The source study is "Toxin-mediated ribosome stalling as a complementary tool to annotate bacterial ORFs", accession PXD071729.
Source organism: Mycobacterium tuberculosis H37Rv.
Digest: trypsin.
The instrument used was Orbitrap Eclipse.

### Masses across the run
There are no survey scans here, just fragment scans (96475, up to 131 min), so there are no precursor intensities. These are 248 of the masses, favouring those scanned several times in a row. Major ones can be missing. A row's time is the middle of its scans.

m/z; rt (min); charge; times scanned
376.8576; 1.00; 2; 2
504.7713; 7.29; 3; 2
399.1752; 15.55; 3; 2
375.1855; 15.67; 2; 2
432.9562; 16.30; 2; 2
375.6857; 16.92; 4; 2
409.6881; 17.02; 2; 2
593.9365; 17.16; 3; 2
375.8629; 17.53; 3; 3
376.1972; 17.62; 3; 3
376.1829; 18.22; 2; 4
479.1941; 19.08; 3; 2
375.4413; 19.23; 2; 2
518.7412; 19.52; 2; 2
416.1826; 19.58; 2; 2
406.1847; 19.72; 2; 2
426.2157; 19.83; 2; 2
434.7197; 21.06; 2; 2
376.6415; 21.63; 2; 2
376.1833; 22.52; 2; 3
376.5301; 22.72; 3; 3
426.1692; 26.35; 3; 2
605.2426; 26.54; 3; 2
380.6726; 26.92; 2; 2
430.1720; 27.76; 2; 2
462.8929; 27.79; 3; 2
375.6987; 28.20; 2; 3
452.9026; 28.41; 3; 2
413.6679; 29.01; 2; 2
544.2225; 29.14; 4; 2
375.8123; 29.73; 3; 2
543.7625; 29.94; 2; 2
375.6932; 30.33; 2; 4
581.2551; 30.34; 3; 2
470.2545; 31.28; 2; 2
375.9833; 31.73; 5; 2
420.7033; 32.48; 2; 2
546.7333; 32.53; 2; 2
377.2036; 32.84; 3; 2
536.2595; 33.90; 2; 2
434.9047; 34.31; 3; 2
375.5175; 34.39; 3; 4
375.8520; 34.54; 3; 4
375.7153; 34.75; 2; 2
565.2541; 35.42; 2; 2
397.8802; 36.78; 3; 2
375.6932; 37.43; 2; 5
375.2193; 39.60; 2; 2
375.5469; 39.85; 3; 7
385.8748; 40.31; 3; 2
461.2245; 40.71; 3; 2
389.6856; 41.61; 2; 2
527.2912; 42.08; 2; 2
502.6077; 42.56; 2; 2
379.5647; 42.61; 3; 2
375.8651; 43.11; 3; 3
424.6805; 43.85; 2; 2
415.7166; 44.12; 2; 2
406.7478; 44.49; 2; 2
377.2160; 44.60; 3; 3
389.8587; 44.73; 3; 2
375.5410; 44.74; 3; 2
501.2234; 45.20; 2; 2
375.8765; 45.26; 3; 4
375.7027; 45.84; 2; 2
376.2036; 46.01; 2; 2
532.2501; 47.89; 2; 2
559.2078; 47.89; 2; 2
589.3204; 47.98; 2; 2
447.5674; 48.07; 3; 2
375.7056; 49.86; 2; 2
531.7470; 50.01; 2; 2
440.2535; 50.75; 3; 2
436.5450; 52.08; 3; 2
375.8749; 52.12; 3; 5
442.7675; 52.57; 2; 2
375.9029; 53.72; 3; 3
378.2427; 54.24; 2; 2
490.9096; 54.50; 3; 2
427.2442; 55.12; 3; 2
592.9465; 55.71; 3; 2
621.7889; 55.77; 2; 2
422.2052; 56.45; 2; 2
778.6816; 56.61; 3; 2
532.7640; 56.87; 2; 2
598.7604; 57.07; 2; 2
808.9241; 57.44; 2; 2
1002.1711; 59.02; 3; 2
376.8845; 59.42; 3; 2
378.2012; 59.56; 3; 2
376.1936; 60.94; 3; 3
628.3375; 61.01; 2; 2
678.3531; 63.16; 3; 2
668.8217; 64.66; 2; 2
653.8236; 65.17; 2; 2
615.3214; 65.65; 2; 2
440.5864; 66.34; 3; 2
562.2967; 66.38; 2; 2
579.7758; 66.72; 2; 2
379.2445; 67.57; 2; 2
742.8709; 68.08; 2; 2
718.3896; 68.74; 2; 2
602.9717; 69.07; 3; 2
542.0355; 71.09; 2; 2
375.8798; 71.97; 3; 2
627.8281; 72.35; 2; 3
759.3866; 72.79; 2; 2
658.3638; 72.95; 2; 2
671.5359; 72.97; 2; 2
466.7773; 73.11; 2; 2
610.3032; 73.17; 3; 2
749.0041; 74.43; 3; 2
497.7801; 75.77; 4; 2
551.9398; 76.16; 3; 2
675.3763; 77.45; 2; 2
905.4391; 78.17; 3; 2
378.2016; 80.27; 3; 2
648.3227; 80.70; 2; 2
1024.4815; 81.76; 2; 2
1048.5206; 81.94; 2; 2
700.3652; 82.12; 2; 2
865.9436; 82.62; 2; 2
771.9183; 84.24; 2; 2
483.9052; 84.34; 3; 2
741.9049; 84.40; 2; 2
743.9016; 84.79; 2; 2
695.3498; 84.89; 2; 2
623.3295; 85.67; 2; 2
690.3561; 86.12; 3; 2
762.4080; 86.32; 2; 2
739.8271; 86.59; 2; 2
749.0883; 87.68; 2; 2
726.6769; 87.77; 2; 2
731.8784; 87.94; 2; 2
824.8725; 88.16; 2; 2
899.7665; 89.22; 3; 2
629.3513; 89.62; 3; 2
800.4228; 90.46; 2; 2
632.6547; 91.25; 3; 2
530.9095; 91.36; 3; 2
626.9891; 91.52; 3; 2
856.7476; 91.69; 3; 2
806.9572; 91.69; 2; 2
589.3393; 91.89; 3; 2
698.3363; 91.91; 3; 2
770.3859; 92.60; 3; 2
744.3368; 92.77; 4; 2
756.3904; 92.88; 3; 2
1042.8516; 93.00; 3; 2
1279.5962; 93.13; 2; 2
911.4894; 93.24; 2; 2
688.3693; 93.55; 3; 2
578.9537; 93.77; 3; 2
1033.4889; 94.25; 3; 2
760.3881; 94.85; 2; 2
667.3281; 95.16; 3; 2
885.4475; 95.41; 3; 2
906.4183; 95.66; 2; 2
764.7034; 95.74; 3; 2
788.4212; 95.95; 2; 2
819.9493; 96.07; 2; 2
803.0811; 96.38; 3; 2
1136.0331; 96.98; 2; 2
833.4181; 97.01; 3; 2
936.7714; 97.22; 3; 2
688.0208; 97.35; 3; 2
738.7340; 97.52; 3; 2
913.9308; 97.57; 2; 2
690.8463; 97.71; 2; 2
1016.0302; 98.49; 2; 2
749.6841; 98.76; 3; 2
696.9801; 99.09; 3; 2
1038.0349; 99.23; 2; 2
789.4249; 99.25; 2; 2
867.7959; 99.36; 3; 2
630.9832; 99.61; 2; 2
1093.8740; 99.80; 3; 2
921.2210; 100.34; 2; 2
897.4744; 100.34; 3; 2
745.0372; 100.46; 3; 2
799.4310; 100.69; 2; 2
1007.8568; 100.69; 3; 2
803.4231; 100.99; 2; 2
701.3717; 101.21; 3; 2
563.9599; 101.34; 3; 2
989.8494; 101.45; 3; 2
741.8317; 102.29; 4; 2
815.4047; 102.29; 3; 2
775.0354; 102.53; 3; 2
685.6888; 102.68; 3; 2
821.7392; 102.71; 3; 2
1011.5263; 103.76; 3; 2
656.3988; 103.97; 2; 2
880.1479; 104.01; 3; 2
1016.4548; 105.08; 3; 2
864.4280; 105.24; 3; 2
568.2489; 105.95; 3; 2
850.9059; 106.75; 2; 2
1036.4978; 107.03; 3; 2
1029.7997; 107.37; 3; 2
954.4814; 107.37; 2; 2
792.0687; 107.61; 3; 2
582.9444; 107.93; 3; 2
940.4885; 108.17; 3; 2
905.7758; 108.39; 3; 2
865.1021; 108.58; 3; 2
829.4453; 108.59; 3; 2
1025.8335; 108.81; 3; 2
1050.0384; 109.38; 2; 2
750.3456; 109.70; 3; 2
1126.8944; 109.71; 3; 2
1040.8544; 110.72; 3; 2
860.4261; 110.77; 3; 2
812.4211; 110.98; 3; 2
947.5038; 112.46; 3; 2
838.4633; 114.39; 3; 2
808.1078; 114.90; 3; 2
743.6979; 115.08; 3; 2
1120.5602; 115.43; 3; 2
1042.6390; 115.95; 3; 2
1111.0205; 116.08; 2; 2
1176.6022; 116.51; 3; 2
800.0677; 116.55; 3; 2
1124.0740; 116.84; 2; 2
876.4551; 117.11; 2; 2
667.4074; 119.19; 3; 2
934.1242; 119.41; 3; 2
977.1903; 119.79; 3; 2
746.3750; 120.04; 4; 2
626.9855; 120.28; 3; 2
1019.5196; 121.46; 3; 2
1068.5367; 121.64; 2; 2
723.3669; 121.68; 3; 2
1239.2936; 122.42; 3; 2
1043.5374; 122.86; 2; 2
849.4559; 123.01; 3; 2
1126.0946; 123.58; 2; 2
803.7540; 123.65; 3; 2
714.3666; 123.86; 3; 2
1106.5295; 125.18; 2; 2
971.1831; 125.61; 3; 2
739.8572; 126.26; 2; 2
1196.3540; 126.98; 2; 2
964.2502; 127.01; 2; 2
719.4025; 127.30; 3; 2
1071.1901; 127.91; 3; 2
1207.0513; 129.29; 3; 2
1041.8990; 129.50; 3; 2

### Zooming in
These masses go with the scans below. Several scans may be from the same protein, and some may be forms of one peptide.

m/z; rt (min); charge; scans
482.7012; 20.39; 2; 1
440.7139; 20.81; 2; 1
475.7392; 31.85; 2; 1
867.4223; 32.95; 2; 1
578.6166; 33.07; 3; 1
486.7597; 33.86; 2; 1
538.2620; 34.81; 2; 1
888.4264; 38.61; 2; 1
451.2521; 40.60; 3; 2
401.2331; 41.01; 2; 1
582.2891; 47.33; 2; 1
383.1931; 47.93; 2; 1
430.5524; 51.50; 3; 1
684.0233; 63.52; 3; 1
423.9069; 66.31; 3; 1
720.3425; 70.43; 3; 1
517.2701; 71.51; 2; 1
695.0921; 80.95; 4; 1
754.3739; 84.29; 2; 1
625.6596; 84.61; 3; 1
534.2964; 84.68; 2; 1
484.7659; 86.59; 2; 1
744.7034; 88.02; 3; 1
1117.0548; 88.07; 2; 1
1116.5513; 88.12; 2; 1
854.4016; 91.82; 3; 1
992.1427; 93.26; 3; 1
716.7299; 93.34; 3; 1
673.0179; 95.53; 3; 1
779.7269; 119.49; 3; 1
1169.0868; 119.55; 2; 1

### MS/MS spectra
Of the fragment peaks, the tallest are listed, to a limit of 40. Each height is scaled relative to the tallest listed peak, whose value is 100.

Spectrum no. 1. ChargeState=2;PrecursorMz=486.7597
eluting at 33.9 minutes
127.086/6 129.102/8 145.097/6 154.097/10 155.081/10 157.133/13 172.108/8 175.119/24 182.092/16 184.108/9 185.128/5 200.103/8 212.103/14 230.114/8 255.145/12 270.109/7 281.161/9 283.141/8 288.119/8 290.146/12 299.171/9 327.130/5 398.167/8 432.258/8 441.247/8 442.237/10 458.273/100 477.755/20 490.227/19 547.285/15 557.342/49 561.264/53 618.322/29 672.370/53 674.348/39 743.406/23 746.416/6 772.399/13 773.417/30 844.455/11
Shortlist:
  AGTADVPVSR (confident)
Protein: Probable DNA polymerase III subunit delta (holA, P71730)
Ions assigned:
  175.119 y1
  458.273 y4
  557.342 y5
  672.370 y6
  743.406 y7
  844.455 y8
  230.114 b3
  441.247 y4-NH3
  442.237 y9-H2O++
  212.103 b3-H2O
  283.141 b4-H2O
  398.167 b5-H2O
  477.755 parent-H2O++
  270.109 int. TAD-H2O
  288.119 int. TAD

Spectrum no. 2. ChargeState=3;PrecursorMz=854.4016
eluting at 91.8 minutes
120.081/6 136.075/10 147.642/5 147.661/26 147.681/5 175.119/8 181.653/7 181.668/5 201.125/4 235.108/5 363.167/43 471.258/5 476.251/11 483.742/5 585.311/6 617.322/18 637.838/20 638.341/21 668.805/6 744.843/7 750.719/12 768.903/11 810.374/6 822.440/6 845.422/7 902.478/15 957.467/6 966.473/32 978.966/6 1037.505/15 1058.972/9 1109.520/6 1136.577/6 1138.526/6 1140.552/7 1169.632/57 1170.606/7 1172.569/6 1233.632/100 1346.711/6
Shortlist: unassigned
Part of the spectrum fits: YAQLPVAPM(+15.99)GFIETR (2+), giving y1 175.119, b2 235.108, b3 363.167, b4 476.251, y8 966.473, y9 1037.505, y10 1136.577, y11 1233.632, y12 1346.711

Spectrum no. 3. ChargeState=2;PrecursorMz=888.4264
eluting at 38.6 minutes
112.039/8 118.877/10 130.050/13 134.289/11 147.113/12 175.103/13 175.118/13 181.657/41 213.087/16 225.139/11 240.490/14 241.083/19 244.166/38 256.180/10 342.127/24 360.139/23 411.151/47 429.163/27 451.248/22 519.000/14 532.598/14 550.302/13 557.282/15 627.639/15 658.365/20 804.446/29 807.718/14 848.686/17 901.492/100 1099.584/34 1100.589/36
Shortlist:
  (+42.01)-SETSETPTPPPHQTPK (fairly confident)
Protein: Conserved hypothetical proline rich protein (Rv3706c, I6X849)
Ions assigned:
  147.113 y1
  244.166 y2
  804.446 y7
  901.492 y8
  451.248 y8++
  1099.584 y10
  550.302 y10++
  130.050 b1
  360.139 b3
  241.083 b2-H2O
  342.127 b3-H2O
  429.163 b4-H2O
  557.282 int. PPPHQ
  1100.589 y10 13C

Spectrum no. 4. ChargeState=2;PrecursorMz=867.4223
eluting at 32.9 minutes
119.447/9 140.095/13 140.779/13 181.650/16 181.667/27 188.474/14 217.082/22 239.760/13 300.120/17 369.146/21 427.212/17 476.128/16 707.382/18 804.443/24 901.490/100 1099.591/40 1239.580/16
Relative to scan 3, the neutral mass is about 42.01 Da lighter. Shared peaks include scan 3's y7, y8 and y10.
Shortlist:
  SETSETPTPPPHQTPK (fairly confident)
Protein: Conserved hypothetical proline rich protein (Rv3706c, I6X849)
Ions assigned:
  707.382 y6
  804.443 y7
  901.490 y8
  1099.591 y10
  217.082 b2
  300.120 b3-H2O

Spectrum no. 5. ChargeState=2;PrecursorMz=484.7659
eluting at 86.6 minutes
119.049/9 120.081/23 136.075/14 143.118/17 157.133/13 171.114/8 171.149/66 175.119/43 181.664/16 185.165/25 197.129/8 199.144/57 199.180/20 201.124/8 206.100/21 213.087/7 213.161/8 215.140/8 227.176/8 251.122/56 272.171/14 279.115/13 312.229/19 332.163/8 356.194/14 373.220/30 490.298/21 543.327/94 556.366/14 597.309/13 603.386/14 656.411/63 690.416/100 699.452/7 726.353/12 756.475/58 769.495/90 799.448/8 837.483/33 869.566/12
Shortlist:
  MFSITTLR (confident)
Protein: Trehalose-2-sulfate acyltransferase PapA2 (papA2, P9WIK7)
Ions assigned:
  175.119 y1
  490.298 y4
  603.386 y5
  690.416 y6
  837.483 y7
  279.115 b2
  251.122 a2
  120.081 Imm-F

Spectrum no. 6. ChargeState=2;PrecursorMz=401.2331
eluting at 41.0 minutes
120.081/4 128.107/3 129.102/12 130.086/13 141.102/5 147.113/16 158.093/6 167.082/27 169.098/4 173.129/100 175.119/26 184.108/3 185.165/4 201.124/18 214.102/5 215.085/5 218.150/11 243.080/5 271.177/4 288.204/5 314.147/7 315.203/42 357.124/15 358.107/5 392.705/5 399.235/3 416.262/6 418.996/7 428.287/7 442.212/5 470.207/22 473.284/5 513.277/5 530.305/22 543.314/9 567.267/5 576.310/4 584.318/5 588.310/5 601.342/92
Shortlist:
  SLANQLR (confident)
Protein: Probable DNA polymerase III subunit delta (holA, P71730)
Ions assigned:
  175.119 y1
  288.204 y2
  416.262 y3
  530.305 y4
  601.342 y5
  201.124 b2
  158.093 y1-NH3
  271.177 y2-NH3
  399.235 y3-NH3
  513.277 y4-NH3
  584.318 y5-NH3
  173.129 a2
  314.147 int. ANQ

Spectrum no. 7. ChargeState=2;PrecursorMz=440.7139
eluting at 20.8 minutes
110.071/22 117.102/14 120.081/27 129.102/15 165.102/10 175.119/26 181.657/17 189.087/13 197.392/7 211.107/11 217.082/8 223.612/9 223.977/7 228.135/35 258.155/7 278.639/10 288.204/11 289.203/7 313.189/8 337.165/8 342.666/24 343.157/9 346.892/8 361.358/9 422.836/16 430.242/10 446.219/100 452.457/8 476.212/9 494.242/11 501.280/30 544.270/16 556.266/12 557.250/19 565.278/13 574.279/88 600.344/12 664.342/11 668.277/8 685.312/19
Shortlist:
  DTVATAM(+15.99)R (leaning)
Protein: Probable DNA polymerase III subunit delta (holA, P71730), if the peptide is right
Ions assigned:
  175.119 y1
  494.242 y4
  565.278 y5
  664.342 y6
  217.082 b2
  258.155 y2-CH4SO
  430.242 y4-CH4SO
  501.280 y5-CH4SO
  600.344 y6-CH4SO
  189.087 a2

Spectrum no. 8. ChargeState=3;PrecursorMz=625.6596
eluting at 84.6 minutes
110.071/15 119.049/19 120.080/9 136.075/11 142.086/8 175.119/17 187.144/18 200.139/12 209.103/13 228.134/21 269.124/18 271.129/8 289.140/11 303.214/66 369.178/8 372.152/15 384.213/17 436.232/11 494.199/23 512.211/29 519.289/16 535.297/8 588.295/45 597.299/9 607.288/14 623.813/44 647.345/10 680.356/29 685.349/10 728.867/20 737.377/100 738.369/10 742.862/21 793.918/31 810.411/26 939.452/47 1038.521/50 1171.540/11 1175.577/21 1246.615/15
Shortlist: unidentified

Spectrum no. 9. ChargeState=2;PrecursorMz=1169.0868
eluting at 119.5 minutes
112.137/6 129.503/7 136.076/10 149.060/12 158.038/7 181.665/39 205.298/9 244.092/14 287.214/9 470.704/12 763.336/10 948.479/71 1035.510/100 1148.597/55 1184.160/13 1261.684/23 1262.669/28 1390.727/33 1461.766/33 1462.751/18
Shortlist:
  AGDVGAYELAELLSPSLFAEER (fairly confident)
Protein: Probable DNA polymerase III subunit delta (holA, P71730)
Ions assigned:
  948.479 y8
  1035.510 y9
  1148.597 y10
  1261.684 y11
  1390.727 y12
  1461.766 y13
  244.092 b3
  763.336 b8
  136.076 Imm-Y

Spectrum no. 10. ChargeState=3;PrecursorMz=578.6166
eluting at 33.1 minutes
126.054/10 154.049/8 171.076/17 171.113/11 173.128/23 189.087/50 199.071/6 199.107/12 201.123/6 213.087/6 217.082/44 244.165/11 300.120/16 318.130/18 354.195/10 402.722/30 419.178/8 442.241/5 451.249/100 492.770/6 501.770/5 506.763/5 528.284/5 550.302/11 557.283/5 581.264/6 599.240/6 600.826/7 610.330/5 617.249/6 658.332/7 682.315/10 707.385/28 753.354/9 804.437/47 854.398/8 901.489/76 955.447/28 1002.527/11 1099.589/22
Same neutral mass as scan 4, in a different charge state and at about the same time. The peaks in common include scan 4's b2, y6, y7, y8 and y10.
Shortlist:
  SETSETPTPPPHQTPK (confident)
Protein: Conserved hypothetical proline rich protein (Rv3706c, I6X849)
Ions assigned:
  244.165 y2
  610.330 y5
  707.385 y6
  354.195 y6++
  804.437 y7
  402.722 y7++
  901.489 y8
  451.249 y8++
  1002.527 y9
  501.770 y9++
  1099.589 y10
  550.302 y10++
  600.826 y11++
  217.082 b2
  318.130 b3
  442.241 y8-H2O++
  492.770 y9-H2O++
  199.071 b2-H2O
  300.120 b3-H2O
  189.087 a2
  171.113 int. TP-CO
  199.107 int. TP
  419.178 int. TSET
  557.283 int. PPPHQ
  658.332 int. PPPHQT

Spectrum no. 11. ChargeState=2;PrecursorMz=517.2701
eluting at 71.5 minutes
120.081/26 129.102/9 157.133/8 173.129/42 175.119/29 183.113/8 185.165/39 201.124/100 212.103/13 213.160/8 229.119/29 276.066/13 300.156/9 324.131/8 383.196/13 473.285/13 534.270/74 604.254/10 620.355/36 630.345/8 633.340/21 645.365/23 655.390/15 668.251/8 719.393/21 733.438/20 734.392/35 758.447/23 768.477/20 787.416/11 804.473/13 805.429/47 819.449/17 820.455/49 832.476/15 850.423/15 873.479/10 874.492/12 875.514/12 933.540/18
Shortlist:
  DLATVPFDR (confident)
Protein: Trehalose-2-sulfate acyltransferase PapA2 (papA2, P9WIK7)
Ions assigned:
  175.119 y1
  534.270 y4
  633.340 y5
  734.392 y6
  805.429 y7
  229.119 b2
  300.156 b3
  787.416 y7-H2O
  383.196 b4-H2O
  201.124 a2
  120.081 Imm-F

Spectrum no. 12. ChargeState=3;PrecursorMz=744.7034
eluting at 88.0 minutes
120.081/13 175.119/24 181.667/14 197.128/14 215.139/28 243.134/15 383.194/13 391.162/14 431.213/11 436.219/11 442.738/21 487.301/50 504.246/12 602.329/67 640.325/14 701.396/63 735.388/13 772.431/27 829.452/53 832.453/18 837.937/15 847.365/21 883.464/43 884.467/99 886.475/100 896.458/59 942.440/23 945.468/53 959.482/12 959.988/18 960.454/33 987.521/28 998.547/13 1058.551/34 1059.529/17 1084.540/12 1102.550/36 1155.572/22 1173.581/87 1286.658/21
Shortlist:
  ELASAC(+57.02)SQLVADTGGAVDAAAVR (confident)
Protein: Probable DNA polymerase III subunit delta (holA, P71730)
Ions assigned:
  175.119 y1
  487.301 y5
  602.329 y6
  701.396 y7
  772.431 y8
  829.452 y9
  886.475 y10
  987.521 y11
  1102.550 y12
  1173.581 y13
  243.134 b2
  847.365 b8
  960.454 b9
  1059.529 b10
  1084.540 y12-H2O
  1155.572 y13-H2O
  383.194 b4-H2O
  942.440 b9-H2O
  215.139 a2
Probably mixed in: TTLDLDDDVIAAAR (2+), giving b4 431.213, y9 945.468, y10 1058.551, y12 1286.658

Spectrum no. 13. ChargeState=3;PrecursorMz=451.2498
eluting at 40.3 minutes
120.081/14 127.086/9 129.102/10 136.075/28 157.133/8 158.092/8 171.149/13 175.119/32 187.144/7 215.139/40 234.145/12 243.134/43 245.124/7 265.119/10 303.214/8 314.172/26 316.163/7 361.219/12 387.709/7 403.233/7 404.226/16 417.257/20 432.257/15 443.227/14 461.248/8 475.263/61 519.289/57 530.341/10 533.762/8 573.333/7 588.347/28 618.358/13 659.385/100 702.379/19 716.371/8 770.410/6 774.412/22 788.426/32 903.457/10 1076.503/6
Shortlist:
  KKNDFTVSAVSR (confident)
Protein: Cell division protein CrgA (crgA, P9WP57)
Ions assigned:
  175.119 y1
  361.219 y3
  432.257 y4
  519.289 y5
  618.358 y6
  129.102 b2++
  158.092 y1-NH3
  245.124 y2-NH3
  702.379 y7-NH3
  716.371 b6-H2O
  903.457 b8-NH3
  120.081 Imm-F
Probably mixed in: IEAIAATGR (2+), giving b2 243.134, b3 314.172, y4 404.226, y5 475.263, y6 588.347, y7 659.385, y8 788.426

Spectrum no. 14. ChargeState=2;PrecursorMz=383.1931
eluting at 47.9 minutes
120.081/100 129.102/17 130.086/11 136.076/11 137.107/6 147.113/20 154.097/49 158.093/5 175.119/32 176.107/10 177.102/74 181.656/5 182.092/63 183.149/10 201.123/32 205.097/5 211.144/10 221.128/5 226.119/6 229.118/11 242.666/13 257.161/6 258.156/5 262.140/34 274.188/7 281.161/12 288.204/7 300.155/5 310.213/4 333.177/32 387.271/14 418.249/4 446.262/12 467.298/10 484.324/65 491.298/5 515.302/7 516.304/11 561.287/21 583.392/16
Shortlist:
  GFDIADK (confident)
Protein: Probable DNA polymerase III subunit delta (holA, P71730)
Ions assigned:
  147.113 y1
  262.140 y2
  333.177 y3
  446.262 y4
  561.287 y5
  205.097 b2
  129.102 y1-H2O
  130.086 y1-NH3
  177.102 a2
  201.123 int. DI-CO
  229.118 int. DI
  300.155 int. DIA
  120.081 Imm-F

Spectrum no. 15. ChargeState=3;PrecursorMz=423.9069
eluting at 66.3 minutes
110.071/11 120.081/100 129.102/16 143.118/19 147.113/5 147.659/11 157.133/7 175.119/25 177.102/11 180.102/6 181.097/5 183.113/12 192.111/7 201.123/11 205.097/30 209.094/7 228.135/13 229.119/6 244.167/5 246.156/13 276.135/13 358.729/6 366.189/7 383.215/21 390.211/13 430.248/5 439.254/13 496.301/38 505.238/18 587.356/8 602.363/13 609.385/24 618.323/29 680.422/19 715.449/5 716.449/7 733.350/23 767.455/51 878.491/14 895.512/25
Shortlist:
  FGAVQSAILHAR (confident)
Protein: Uncharacterized protein Rv0569 (Rv0569, P9WM83)
Ions assigned:
  175.119 y1
  246.156 y2
  383.215 y3
  192.111 y3++
  496.301 y4
  609.385 y5
  680.422 y6
  767.455 y7
  895.512 y8
  205.097 b2
  276.135 b3
  366.189 y3-NH3
  878.491 y8-NH3
  439.254 y8-H2O++
  177.102 a2
  228.135 int. VQ
  110.071 Imm-H
  120.081 Imm-F

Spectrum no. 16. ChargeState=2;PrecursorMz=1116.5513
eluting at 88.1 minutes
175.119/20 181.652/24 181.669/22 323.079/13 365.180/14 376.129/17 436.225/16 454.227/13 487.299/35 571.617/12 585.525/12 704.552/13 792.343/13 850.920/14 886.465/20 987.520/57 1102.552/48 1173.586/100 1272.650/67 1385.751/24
Same neutral mass as scan 12, at another charge and at about the same time. Shared peaks include that scan's y1, y5, y10, y11, y12 and y13.
Shortlist:
  ELASAC(+57.02)SQLVADTGGAVDAAAVR (fairly confident)
Protein: Probable DNA polymerase III subunit delta (holA, P71730)
Ions assigned:
  175.119 y1
  487.299 y5
  886.465 y10
  987.520 y11
  1102.552 y12
  1173.586 y13
  1272.650 y14
  1385.751 y15
  454.227 b5-H2O
  376.129 int. C(+57.02)SQ

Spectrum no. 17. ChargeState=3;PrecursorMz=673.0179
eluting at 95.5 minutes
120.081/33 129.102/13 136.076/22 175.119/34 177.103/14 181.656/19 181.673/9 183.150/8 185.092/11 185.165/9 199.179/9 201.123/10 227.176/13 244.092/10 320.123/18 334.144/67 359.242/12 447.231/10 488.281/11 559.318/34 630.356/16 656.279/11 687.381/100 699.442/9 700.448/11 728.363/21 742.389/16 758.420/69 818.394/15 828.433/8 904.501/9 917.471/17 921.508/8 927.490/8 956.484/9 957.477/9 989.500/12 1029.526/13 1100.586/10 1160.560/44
Shortlist:
  GFDIADKAVAGDVAGAAEALR (confident)
Protein: Probable DNA polymerase III subunit delta (holA, P71730)
Ions assigned:
  175.119 y1
  359.242 y3
  488.281 y4
  559.318 y5
  630.356 y6
  687.381 y7
  758.420 y8
  1029.526 y11
  1100.586 y12
  320.123 b3
  818.394 b8
  917.471 b9
  1160.560 b12
  177.103 a2
  244.092 int. AGD
  120.081 Imm-F

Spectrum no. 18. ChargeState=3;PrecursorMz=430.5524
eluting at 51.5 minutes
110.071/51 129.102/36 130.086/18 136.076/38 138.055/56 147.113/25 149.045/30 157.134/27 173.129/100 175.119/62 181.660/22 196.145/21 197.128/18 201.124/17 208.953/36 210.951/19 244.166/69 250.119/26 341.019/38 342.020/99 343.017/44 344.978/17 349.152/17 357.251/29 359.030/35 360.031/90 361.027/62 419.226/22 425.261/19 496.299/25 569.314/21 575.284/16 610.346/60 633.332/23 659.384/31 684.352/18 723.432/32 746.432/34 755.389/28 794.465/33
Shortlist:
  AM(+15.99)NYAINAHLR (confident)
Protein: Trehalose-2-sulfate acyltransferase PapA2 (papA2, P9WIK7)
Ions assigned:
  175.119 y1
  425.261 y3
  496.299 y4
  610.346 y5
  723.432 y6
  794.465 y7
  349.152 int. NYA
  110.071 Imm-H
  136.076 Imm-Y

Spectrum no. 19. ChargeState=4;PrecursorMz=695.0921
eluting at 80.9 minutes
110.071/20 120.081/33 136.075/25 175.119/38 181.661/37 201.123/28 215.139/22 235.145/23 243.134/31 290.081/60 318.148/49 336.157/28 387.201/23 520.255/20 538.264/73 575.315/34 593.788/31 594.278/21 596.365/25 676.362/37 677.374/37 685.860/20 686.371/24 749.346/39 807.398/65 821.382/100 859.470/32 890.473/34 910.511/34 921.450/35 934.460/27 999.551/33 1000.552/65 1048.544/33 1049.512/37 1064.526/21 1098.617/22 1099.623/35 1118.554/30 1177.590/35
Shortlist:
  HTIADPADIEVVQAEHQNMTSAELR selected as M+2 (fairly confident)
Protein: Trehalose-2-sulfate acyltransferase PapA2 (papA2, P9WIK7)
Ions assigned:
  175.119 y1
  575.315 y5
  676.362 y6
  807.398 y7
  921.450 y8
  1049.512 y9
  593.788 y10++
  538.264 b5
  821.382 b8
  934.460 b9
  749.346 y13-NH3++
  520.255 b5-H2O
  110.071 Imm-H

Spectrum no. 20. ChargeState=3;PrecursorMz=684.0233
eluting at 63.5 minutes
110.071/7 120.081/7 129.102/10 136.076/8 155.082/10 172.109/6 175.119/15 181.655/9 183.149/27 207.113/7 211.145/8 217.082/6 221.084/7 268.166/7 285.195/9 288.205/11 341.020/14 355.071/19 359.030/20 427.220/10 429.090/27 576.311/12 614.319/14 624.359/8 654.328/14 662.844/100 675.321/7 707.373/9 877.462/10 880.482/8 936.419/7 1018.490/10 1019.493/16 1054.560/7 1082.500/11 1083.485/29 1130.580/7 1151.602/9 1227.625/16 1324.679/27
Shortlist:
  QAPISEVPPSYQQAQHLR selected as M+1 (fairly confident)
Protein: Trehalose-2-sulfate acyltransferase PapA2 (papA2, P9WIK7)
Ions assigned:
  175.119 y1
  288.205 y2
  624.359 y5
  880.482 y7
  1130.580 y9
  1227.625 y10
  614.319 y10++
  1324.679 y11
  662.844 y11++
  654.328 y11-NH3++
  707.373 b7-H2O
  172.109 a2
  183.149 int. PI-CO
  211.145 int. PI
  217.082 int. SE
  427.220 int. PISE
  110.071 Imm-H
  136.076 Imm-Y

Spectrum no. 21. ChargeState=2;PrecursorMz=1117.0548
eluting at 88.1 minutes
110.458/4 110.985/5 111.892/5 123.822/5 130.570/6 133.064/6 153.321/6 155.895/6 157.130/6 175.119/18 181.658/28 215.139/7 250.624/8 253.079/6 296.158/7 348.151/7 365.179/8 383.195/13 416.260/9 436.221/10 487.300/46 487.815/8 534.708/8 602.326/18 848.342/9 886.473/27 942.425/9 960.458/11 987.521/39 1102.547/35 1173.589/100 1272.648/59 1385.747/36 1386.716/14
Shortlist:
  ELASAC(+57.02)SQLVADTGGAVDAAAVR selected as M+1 (fairly confident)
Protein: Probable DNA polymerase III subunit delta (holA, P71730)
Ions assigned:
  175.119 y1
  416.260 y4
  487.300 y5
  602.326 y6
  886.473 y10
  987.521 y11
  1102.547 y12
  1173.589 y13
  1272.648 y14
  1385.747 y15
  960.458 b9
  296.158 b3-H2O
  383.195 b4-H2O
  942.425 b9-H2O
  215.139 a2

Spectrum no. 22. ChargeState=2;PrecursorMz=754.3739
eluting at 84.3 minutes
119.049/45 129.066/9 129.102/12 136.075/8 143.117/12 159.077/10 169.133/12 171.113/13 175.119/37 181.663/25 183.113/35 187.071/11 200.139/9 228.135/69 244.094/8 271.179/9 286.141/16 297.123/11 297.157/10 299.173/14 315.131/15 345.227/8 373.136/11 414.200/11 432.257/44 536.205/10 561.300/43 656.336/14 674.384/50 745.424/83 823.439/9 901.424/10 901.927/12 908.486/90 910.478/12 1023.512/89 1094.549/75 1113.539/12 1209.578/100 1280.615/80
Shortlist:
  GAVADADYALESAVR (confident)
Protein: Probable DNA polymerase III subunit delta (holA, P71730)
Ions assigned:
  175.119 y1
  345.227 y3
  432.257 y4
  561.300 y5
  674.384 y6
  745.424 y7
  908.486 y8
  1023.512 y9
  1094.549 y10
  1209.578 y11
  1280.615 y12
  129.066 b2
  228.135 b3
  299.173 b4
  414.200 b5
  200.139 a3
  271.179 a4
  143.117 int. AV-CO
  159.077 int. SA
  171.113 int. AV
  187.071 int. AD
  286.141 int. VAD
  373.136 int. ADAD
  136.075 Imm-Y

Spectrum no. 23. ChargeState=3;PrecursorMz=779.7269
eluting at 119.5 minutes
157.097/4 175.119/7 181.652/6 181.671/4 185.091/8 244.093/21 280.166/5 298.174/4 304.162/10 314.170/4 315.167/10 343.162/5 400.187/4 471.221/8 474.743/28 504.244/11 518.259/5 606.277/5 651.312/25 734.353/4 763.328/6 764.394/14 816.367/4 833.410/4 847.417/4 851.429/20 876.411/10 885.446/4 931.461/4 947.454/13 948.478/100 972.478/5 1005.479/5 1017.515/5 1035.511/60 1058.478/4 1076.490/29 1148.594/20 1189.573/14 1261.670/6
The same neutral mass as scan 9, in a different charge state and at about the same time. The peaks in common include that scan's b3, b8, y8, y9, y10 and y11.
Shortlist:
  AGDVGAYELAELLSPSLFAEER (confident)
Protein: Probable DNA polymerase III subunit delta (holA, P71730)
Ions assigned:
  175.119 y1
  304.162 y2
  504.244 y4
  651.312 y5
  764.394 y6
  851.429 y7
  948.478 y8
  474.743 y8++
  1035.511 y9
  518.259 y9++
  1148.594 y10
  1261.670 y11
  244.093 b3
  343.162 b4
  400.187 b5
  471.221 b6
  763.328 b8
  876.411 b9
  947.454 b10
  1076.490 b11
  1189.573 b12
  833.410 y7-H2O
  931.461 y8-NH3
  1058.478 b11-H2O
  315.167 a4
  157.097 int. VG
  185.091 int. SP
  280.166 int. LSP-H2O
  298.174 int. LSP
  314.170 int. ELA

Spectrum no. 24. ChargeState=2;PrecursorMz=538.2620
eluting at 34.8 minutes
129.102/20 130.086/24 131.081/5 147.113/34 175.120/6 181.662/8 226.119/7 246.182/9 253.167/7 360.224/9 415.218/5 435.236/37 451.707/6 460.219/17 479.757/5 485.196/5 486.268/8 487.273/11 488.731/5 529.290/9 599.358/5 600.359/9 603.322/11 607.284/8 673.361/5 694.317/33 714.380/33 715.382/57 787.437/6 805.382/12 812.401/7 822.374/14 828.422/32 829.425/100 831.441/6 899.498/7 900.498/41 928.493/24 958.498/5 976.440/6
Shortlist:
  VGPQSGDPYR (confident)
Protein: Probable DNA polymerase III subunit delta (holA, P71730)
Ions assigned:
  175.120 y1
  435.236 y3
  607.284 y5
  694.317 y6
  822.374 y7
  460.219 y8++
  976.440 y9
  488.731 y9++
  451.707 y8-NH3++
  129.102 a2
  485.196 int. PQSGD
Probably mixed in: LRSEIDNVK (2+), giving y1 147.113, y2 246.182, y3 360.224, b4 486.268, b6 714.380, b7 828.422

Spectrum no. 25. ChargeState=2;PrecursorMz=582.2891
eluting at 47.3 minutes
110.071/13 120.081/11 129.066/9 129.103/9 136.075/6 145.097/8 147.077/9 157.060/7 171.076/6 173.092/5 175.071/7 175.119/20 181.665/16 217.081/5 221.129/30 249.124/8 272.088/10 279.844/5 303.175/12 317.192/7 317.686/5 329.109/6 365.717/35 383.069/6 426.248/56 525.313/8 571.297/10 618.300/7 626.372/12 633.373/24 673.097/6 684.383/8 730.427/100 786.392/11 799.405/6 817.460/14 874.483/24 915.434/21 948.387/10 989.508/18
Shortlist:
  SSDGSPPYVVR (confident)
Protein: Uncharacterized protein Rv0569 (Rv0569, P9WM83)
Ions assigned:
  175.119 y1
  633.373 y5
  317.192 y5++
  730.427 y6
  365.717 y6++
  817.460 y7
  874.483 y8
  989.508 y9
  175.071 b2
  157.060 b2-H2O
  272.088 b3-H2O
  329.109 b4-H2O
  147.077 a2
  136.075 Imm-Y
Probably mixed in: TFEC(+57.02)TVPPGR (2+), giving b2 249.124, y4 426.248, y5 525.313, y7 786.392, y8 915.434

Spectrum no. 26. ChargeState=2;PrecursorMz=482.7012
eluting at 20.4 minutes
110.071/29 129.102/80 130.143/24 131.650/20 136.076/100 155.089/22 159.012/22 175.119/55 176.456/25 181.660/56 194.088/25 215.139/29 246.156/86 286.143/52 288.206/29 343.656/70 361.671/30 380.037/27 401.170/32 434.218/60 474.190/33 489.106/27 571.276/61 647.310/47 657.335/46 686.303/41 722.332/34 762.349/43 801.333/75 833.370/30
Shortlist:
  YDDHC(+57.02)VR (confident)
Protein: Trehalose-2-sulfate acyltransferase PapA2 (papA2, P9WIK7)
Ions assigned:
  175.119 y1
  434.218 y3
  571.276 y4
  286.143 y4++
  686.303 y5
  343.656 y5++
  801.333 y6
  401.170 y6++
  474.190 parent-NH3++
  110.071 Imm-H
  136.076 Imm-Y

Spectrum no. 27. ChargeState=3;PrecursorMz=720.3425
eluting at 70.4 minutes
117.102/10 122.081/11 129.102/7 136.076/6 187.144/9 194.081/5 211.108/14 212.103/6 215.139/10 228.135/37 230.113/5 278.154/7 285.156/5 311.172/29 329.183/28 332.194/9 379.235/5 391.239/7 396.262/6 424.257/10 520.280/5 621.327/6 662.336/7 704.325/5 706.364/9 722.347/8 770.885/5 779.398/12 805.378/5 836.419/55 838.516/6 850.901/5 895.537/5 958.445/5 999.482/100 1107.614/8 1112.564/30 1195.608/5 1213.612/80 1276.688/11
Shortlist:
  ELTNC(+57.02)ETFDVVTTTDTRR selected as M+1 (tentative)
Protein: Trehalose-2-sulfate acyltransferase PapA2 (papA2, P9WIK7), if the peptide is right
Ions assigned:
  706.364 y12++
  770.885 y13++
  850.901 y14++
  958.445 y16++
  215.139 a2

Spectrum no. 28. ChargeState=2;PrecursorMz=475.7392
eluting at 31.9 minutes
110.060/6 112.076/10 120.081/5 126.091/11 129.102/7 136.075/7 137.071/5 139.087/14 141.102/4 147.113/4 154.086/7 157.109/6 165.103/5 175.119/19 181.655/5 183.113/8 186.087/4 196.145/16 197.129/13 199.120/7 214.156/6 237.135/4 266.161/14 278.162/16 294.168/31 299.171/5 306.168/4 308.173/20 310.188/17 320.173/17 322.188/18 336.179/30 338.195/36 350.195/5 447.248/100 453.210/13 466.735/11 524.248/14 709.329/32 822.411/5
Shortlist:
  QLGQAYDR (confident)
Protein: Probable transcriptional repressor protein (Rv1049, I6Y5H3)
Ions assigned:
  175.119 y1
  453.210 y3
  524.248 y4
  709.329 y6
  822.411 y7
  299.171 b3
  157.109 y1-H2O
  214.156 a2
  466.735 parent-H2O++
  136.075 Imm-Y

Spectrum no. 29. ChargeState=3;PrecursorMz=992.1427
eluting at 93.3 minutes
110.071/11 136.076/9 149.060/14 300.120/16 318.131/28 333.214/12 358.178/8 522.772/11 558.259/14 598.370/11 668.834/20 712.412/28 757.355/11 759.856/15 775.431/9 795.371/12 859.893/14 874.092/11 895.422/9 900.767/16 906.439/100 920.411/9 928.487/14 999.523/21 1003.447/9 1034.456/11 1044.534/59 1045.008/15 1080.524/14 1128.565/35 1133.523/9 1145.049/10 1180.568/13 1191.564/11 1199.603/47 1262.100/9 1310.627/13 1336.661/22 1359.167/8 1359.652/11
Shortlist:
  WAPPYAEAGAYNVTFHAEATDNPVGVAR (confident)
Protein: Ribulose-phosphate 3-epimerase (rpe, P9WI51)
Ions assigned:
  598.370 y6
  712.412 y7
  928.487 y9
  999.523 y10
  1128.565 y11
  1199.603 y12
  1336.661 y13
  668.834 y13++
  1045.008 y20++
  1080.524 y21++
  1145.049 y22++
  1180.568 y23++
  1262.100 y24++
  1310.627 y25++
  874.092 y25+++
  906.439 y26+++
  358.178 int. PPY
  558.259 int. PPYAE
  110.071 Imm-H
  136.076 Imm-Y

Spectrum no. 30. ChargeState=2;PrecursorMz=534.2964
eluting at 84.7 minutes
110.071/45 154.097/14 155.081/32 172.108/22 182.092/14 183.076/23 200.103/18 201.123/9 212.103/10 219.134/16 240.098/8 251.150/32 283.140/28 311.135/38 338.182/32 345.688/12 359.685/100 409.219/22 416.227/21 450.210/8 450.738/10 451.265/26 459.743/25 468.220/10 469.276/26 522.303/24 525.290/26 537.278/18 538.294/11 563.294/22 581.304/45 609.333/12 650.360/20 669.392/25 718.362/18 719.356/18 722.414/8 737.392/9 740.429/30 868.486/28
Shortlist:
  QAGAASLHLSL (confident)
Protein: Ribulose-phosphate 3-epimerase (rpe, P9WI51)
Ions assigned:
  219.134 y2
  469.276 y4
  669.392 y6
  740.429 y7
  868.486 y9
  200.103 b2
  201.123 y2-H2O
  451.265 y4-H2O
  722.414 y7-H2O
  182.092 b2-H2O
  183.076 b2-NH3
  240.098 b3-NH3
  311.135 b4-NH3
  468.220 b6-H2O
  581.304 b7-H2O
  718.362 b8-H2O
  359.685 b8-H2O++
  416.227 b9-H2O++
  459.743 b10-H2O++
  172.108 a2
  525.290 parent-H2O++
  251.150 int. LH
  338.182 int. SLH
  409.219 int. ASLH
  110.071 Imm-H

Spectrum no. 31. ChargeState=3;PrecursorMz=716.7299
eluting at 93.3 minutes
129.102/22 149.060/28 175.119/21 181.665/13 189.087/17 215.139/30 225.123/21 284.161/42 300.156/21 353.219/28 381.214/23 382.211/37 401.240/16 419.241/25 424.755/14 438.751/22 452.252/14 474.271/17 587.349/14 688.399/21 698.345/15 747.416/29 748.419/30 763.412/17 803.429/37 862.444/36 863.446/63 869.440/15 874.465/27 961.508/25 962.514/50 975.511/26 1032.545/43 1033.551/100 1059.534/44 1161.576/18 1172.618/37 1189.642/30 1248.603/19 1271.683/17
Shortlist:
  SEAKPLHLVLGDEELLVER selected as M+1 (fairly confident)
Protein: Probable DNA polymerase III subunit delta (holA, P71730)
Ions assigned:
  175.119 y1
  1059.534 y9
  1172.618 y10
  1271.683 y11
  763.412 b7
  382.211 b7++
  438.751 b8++
  189.087 a2

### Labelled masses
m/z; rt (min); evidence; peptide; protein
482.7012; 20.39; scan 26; YDDHC(+57.02)VR; papA2
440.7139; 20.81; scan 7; DTVATAM(+15.99)R (uncertain); holA, if the peptide is right
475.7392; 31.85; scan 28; QLGQAYDR; Probable transcriptional repressor protein (I6Y5H3)
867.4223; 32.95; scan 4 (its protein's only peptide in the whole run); SETSETPTPPPHQTPK; Conserved hypothetical proline rich protein (I6X849) (rests on one peptide)
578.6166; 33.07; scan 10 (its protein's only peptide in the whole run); SETSETPTPPPHQTPK; Conserved hypothetical proline rich protein (I6X849) (rests on one peptide)
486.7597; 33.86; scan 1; AGTADVPVSR; holA
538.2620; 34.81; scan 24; VGPQSGDPYR; holA
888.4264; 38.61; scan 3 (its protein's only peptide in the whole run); (+42.01)-SETSETPTPPPHQTPK; Conserved hypothetical proline rich protein (I6X849) (rests on one peptide)
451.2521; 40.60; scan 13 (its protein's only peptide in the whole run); KKNDFTVSAVSR; crgA (rests on one peptide)
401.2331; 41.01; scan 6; SLANQLR; holA
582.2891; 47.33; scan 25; SSDGSPPYVVR; Rv0569
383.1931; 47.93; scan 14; GFDIADK; holA
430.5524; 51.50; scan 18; AM(+15.99)NYAINAHLR; papA2
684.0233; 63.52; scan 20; QAPISEVPPSYQQAQHLR selected as M+1; papA2
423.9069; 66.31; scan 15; FGAVQSAILHAR; Rv0569
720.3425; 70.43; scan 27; ELTNC(+57.02)ETFDVVTTTDTRR selected as M+1 (uncertain); papA2, if the peptide is right
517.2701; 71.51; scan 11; DLATVPFDR; papA2
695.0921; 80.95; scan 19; HTIADPADIEVVQAEHQNMTSAELR selected as M+2; papA2
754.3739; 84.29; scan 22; GAVADADYALESAVR; holA
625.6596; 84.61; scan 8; unknown; -
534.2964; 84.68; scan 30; QAGAASLHLSL; rpe
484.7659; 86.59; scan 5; MFSITTLR; papA2
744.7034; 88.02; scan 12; ELASAC(+57.02)SQLVADTGGAVDAAAVR; holA
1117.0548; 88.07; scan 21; ELASAC(+57.02)SQLVADTGGAVDAAAVR selected as M+1; holA
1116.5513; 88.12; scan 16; ELASAC(+57.02)SQLVADTGGAVDAAAVR; holA
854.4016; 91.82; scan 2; unknown; -
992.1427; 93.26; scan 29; WAPPYAEAGAYNVTFHAEATDNPVGVAR; rpe
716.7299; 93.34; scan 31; SEAKPLHLVLGDEELLVER selected as M+1; holA
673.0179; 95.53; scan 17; GFDIADKAVAGDVAGAAEALR; holA
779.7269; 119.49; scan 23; AGDVGAYELAELLSPSLFAEER; holA
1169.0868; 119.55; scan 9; AGDVGAYELAELLSPSLFAEER; holA

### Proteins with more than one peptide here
- Scans 1, 6, 9, 12, 14, 16, 17, 21, 22, 23, 24 and 31: 9 peptides of Probable DNA polymerase III subunit delta (holA, P71730). These scans cover residues 2-20, 33-42, 45-66, 109-115, 166-188, 199-219, 245-254 and 297-311 of its 322 residues. Scan 7 may belong here too.
- Scans 5, 11, 18, 19, 20 and 26: 6 peptides of Trehalose-2-sulfate acyltransferase PapA2 (papA2, P9WIK7). These scans cover residues 1-8, 32-49, 79-89, 109-133, 203-209 and 354-362 of its 468 residues. Scan 27 may belong here too.
- Scans 15 and 25: 2 peptides of Uncharacterized protein Rv0569 (Rv0569, P9WM83). These scans cover residues 30-40 and 75-86 of its 88 residues.
- Scans 29 and 30: 2 peptides of Ribulose-phosphate 3-epimerase (rpe, P9WI51). These scans cover residues 78-105 and 219-229 of its 229 residues.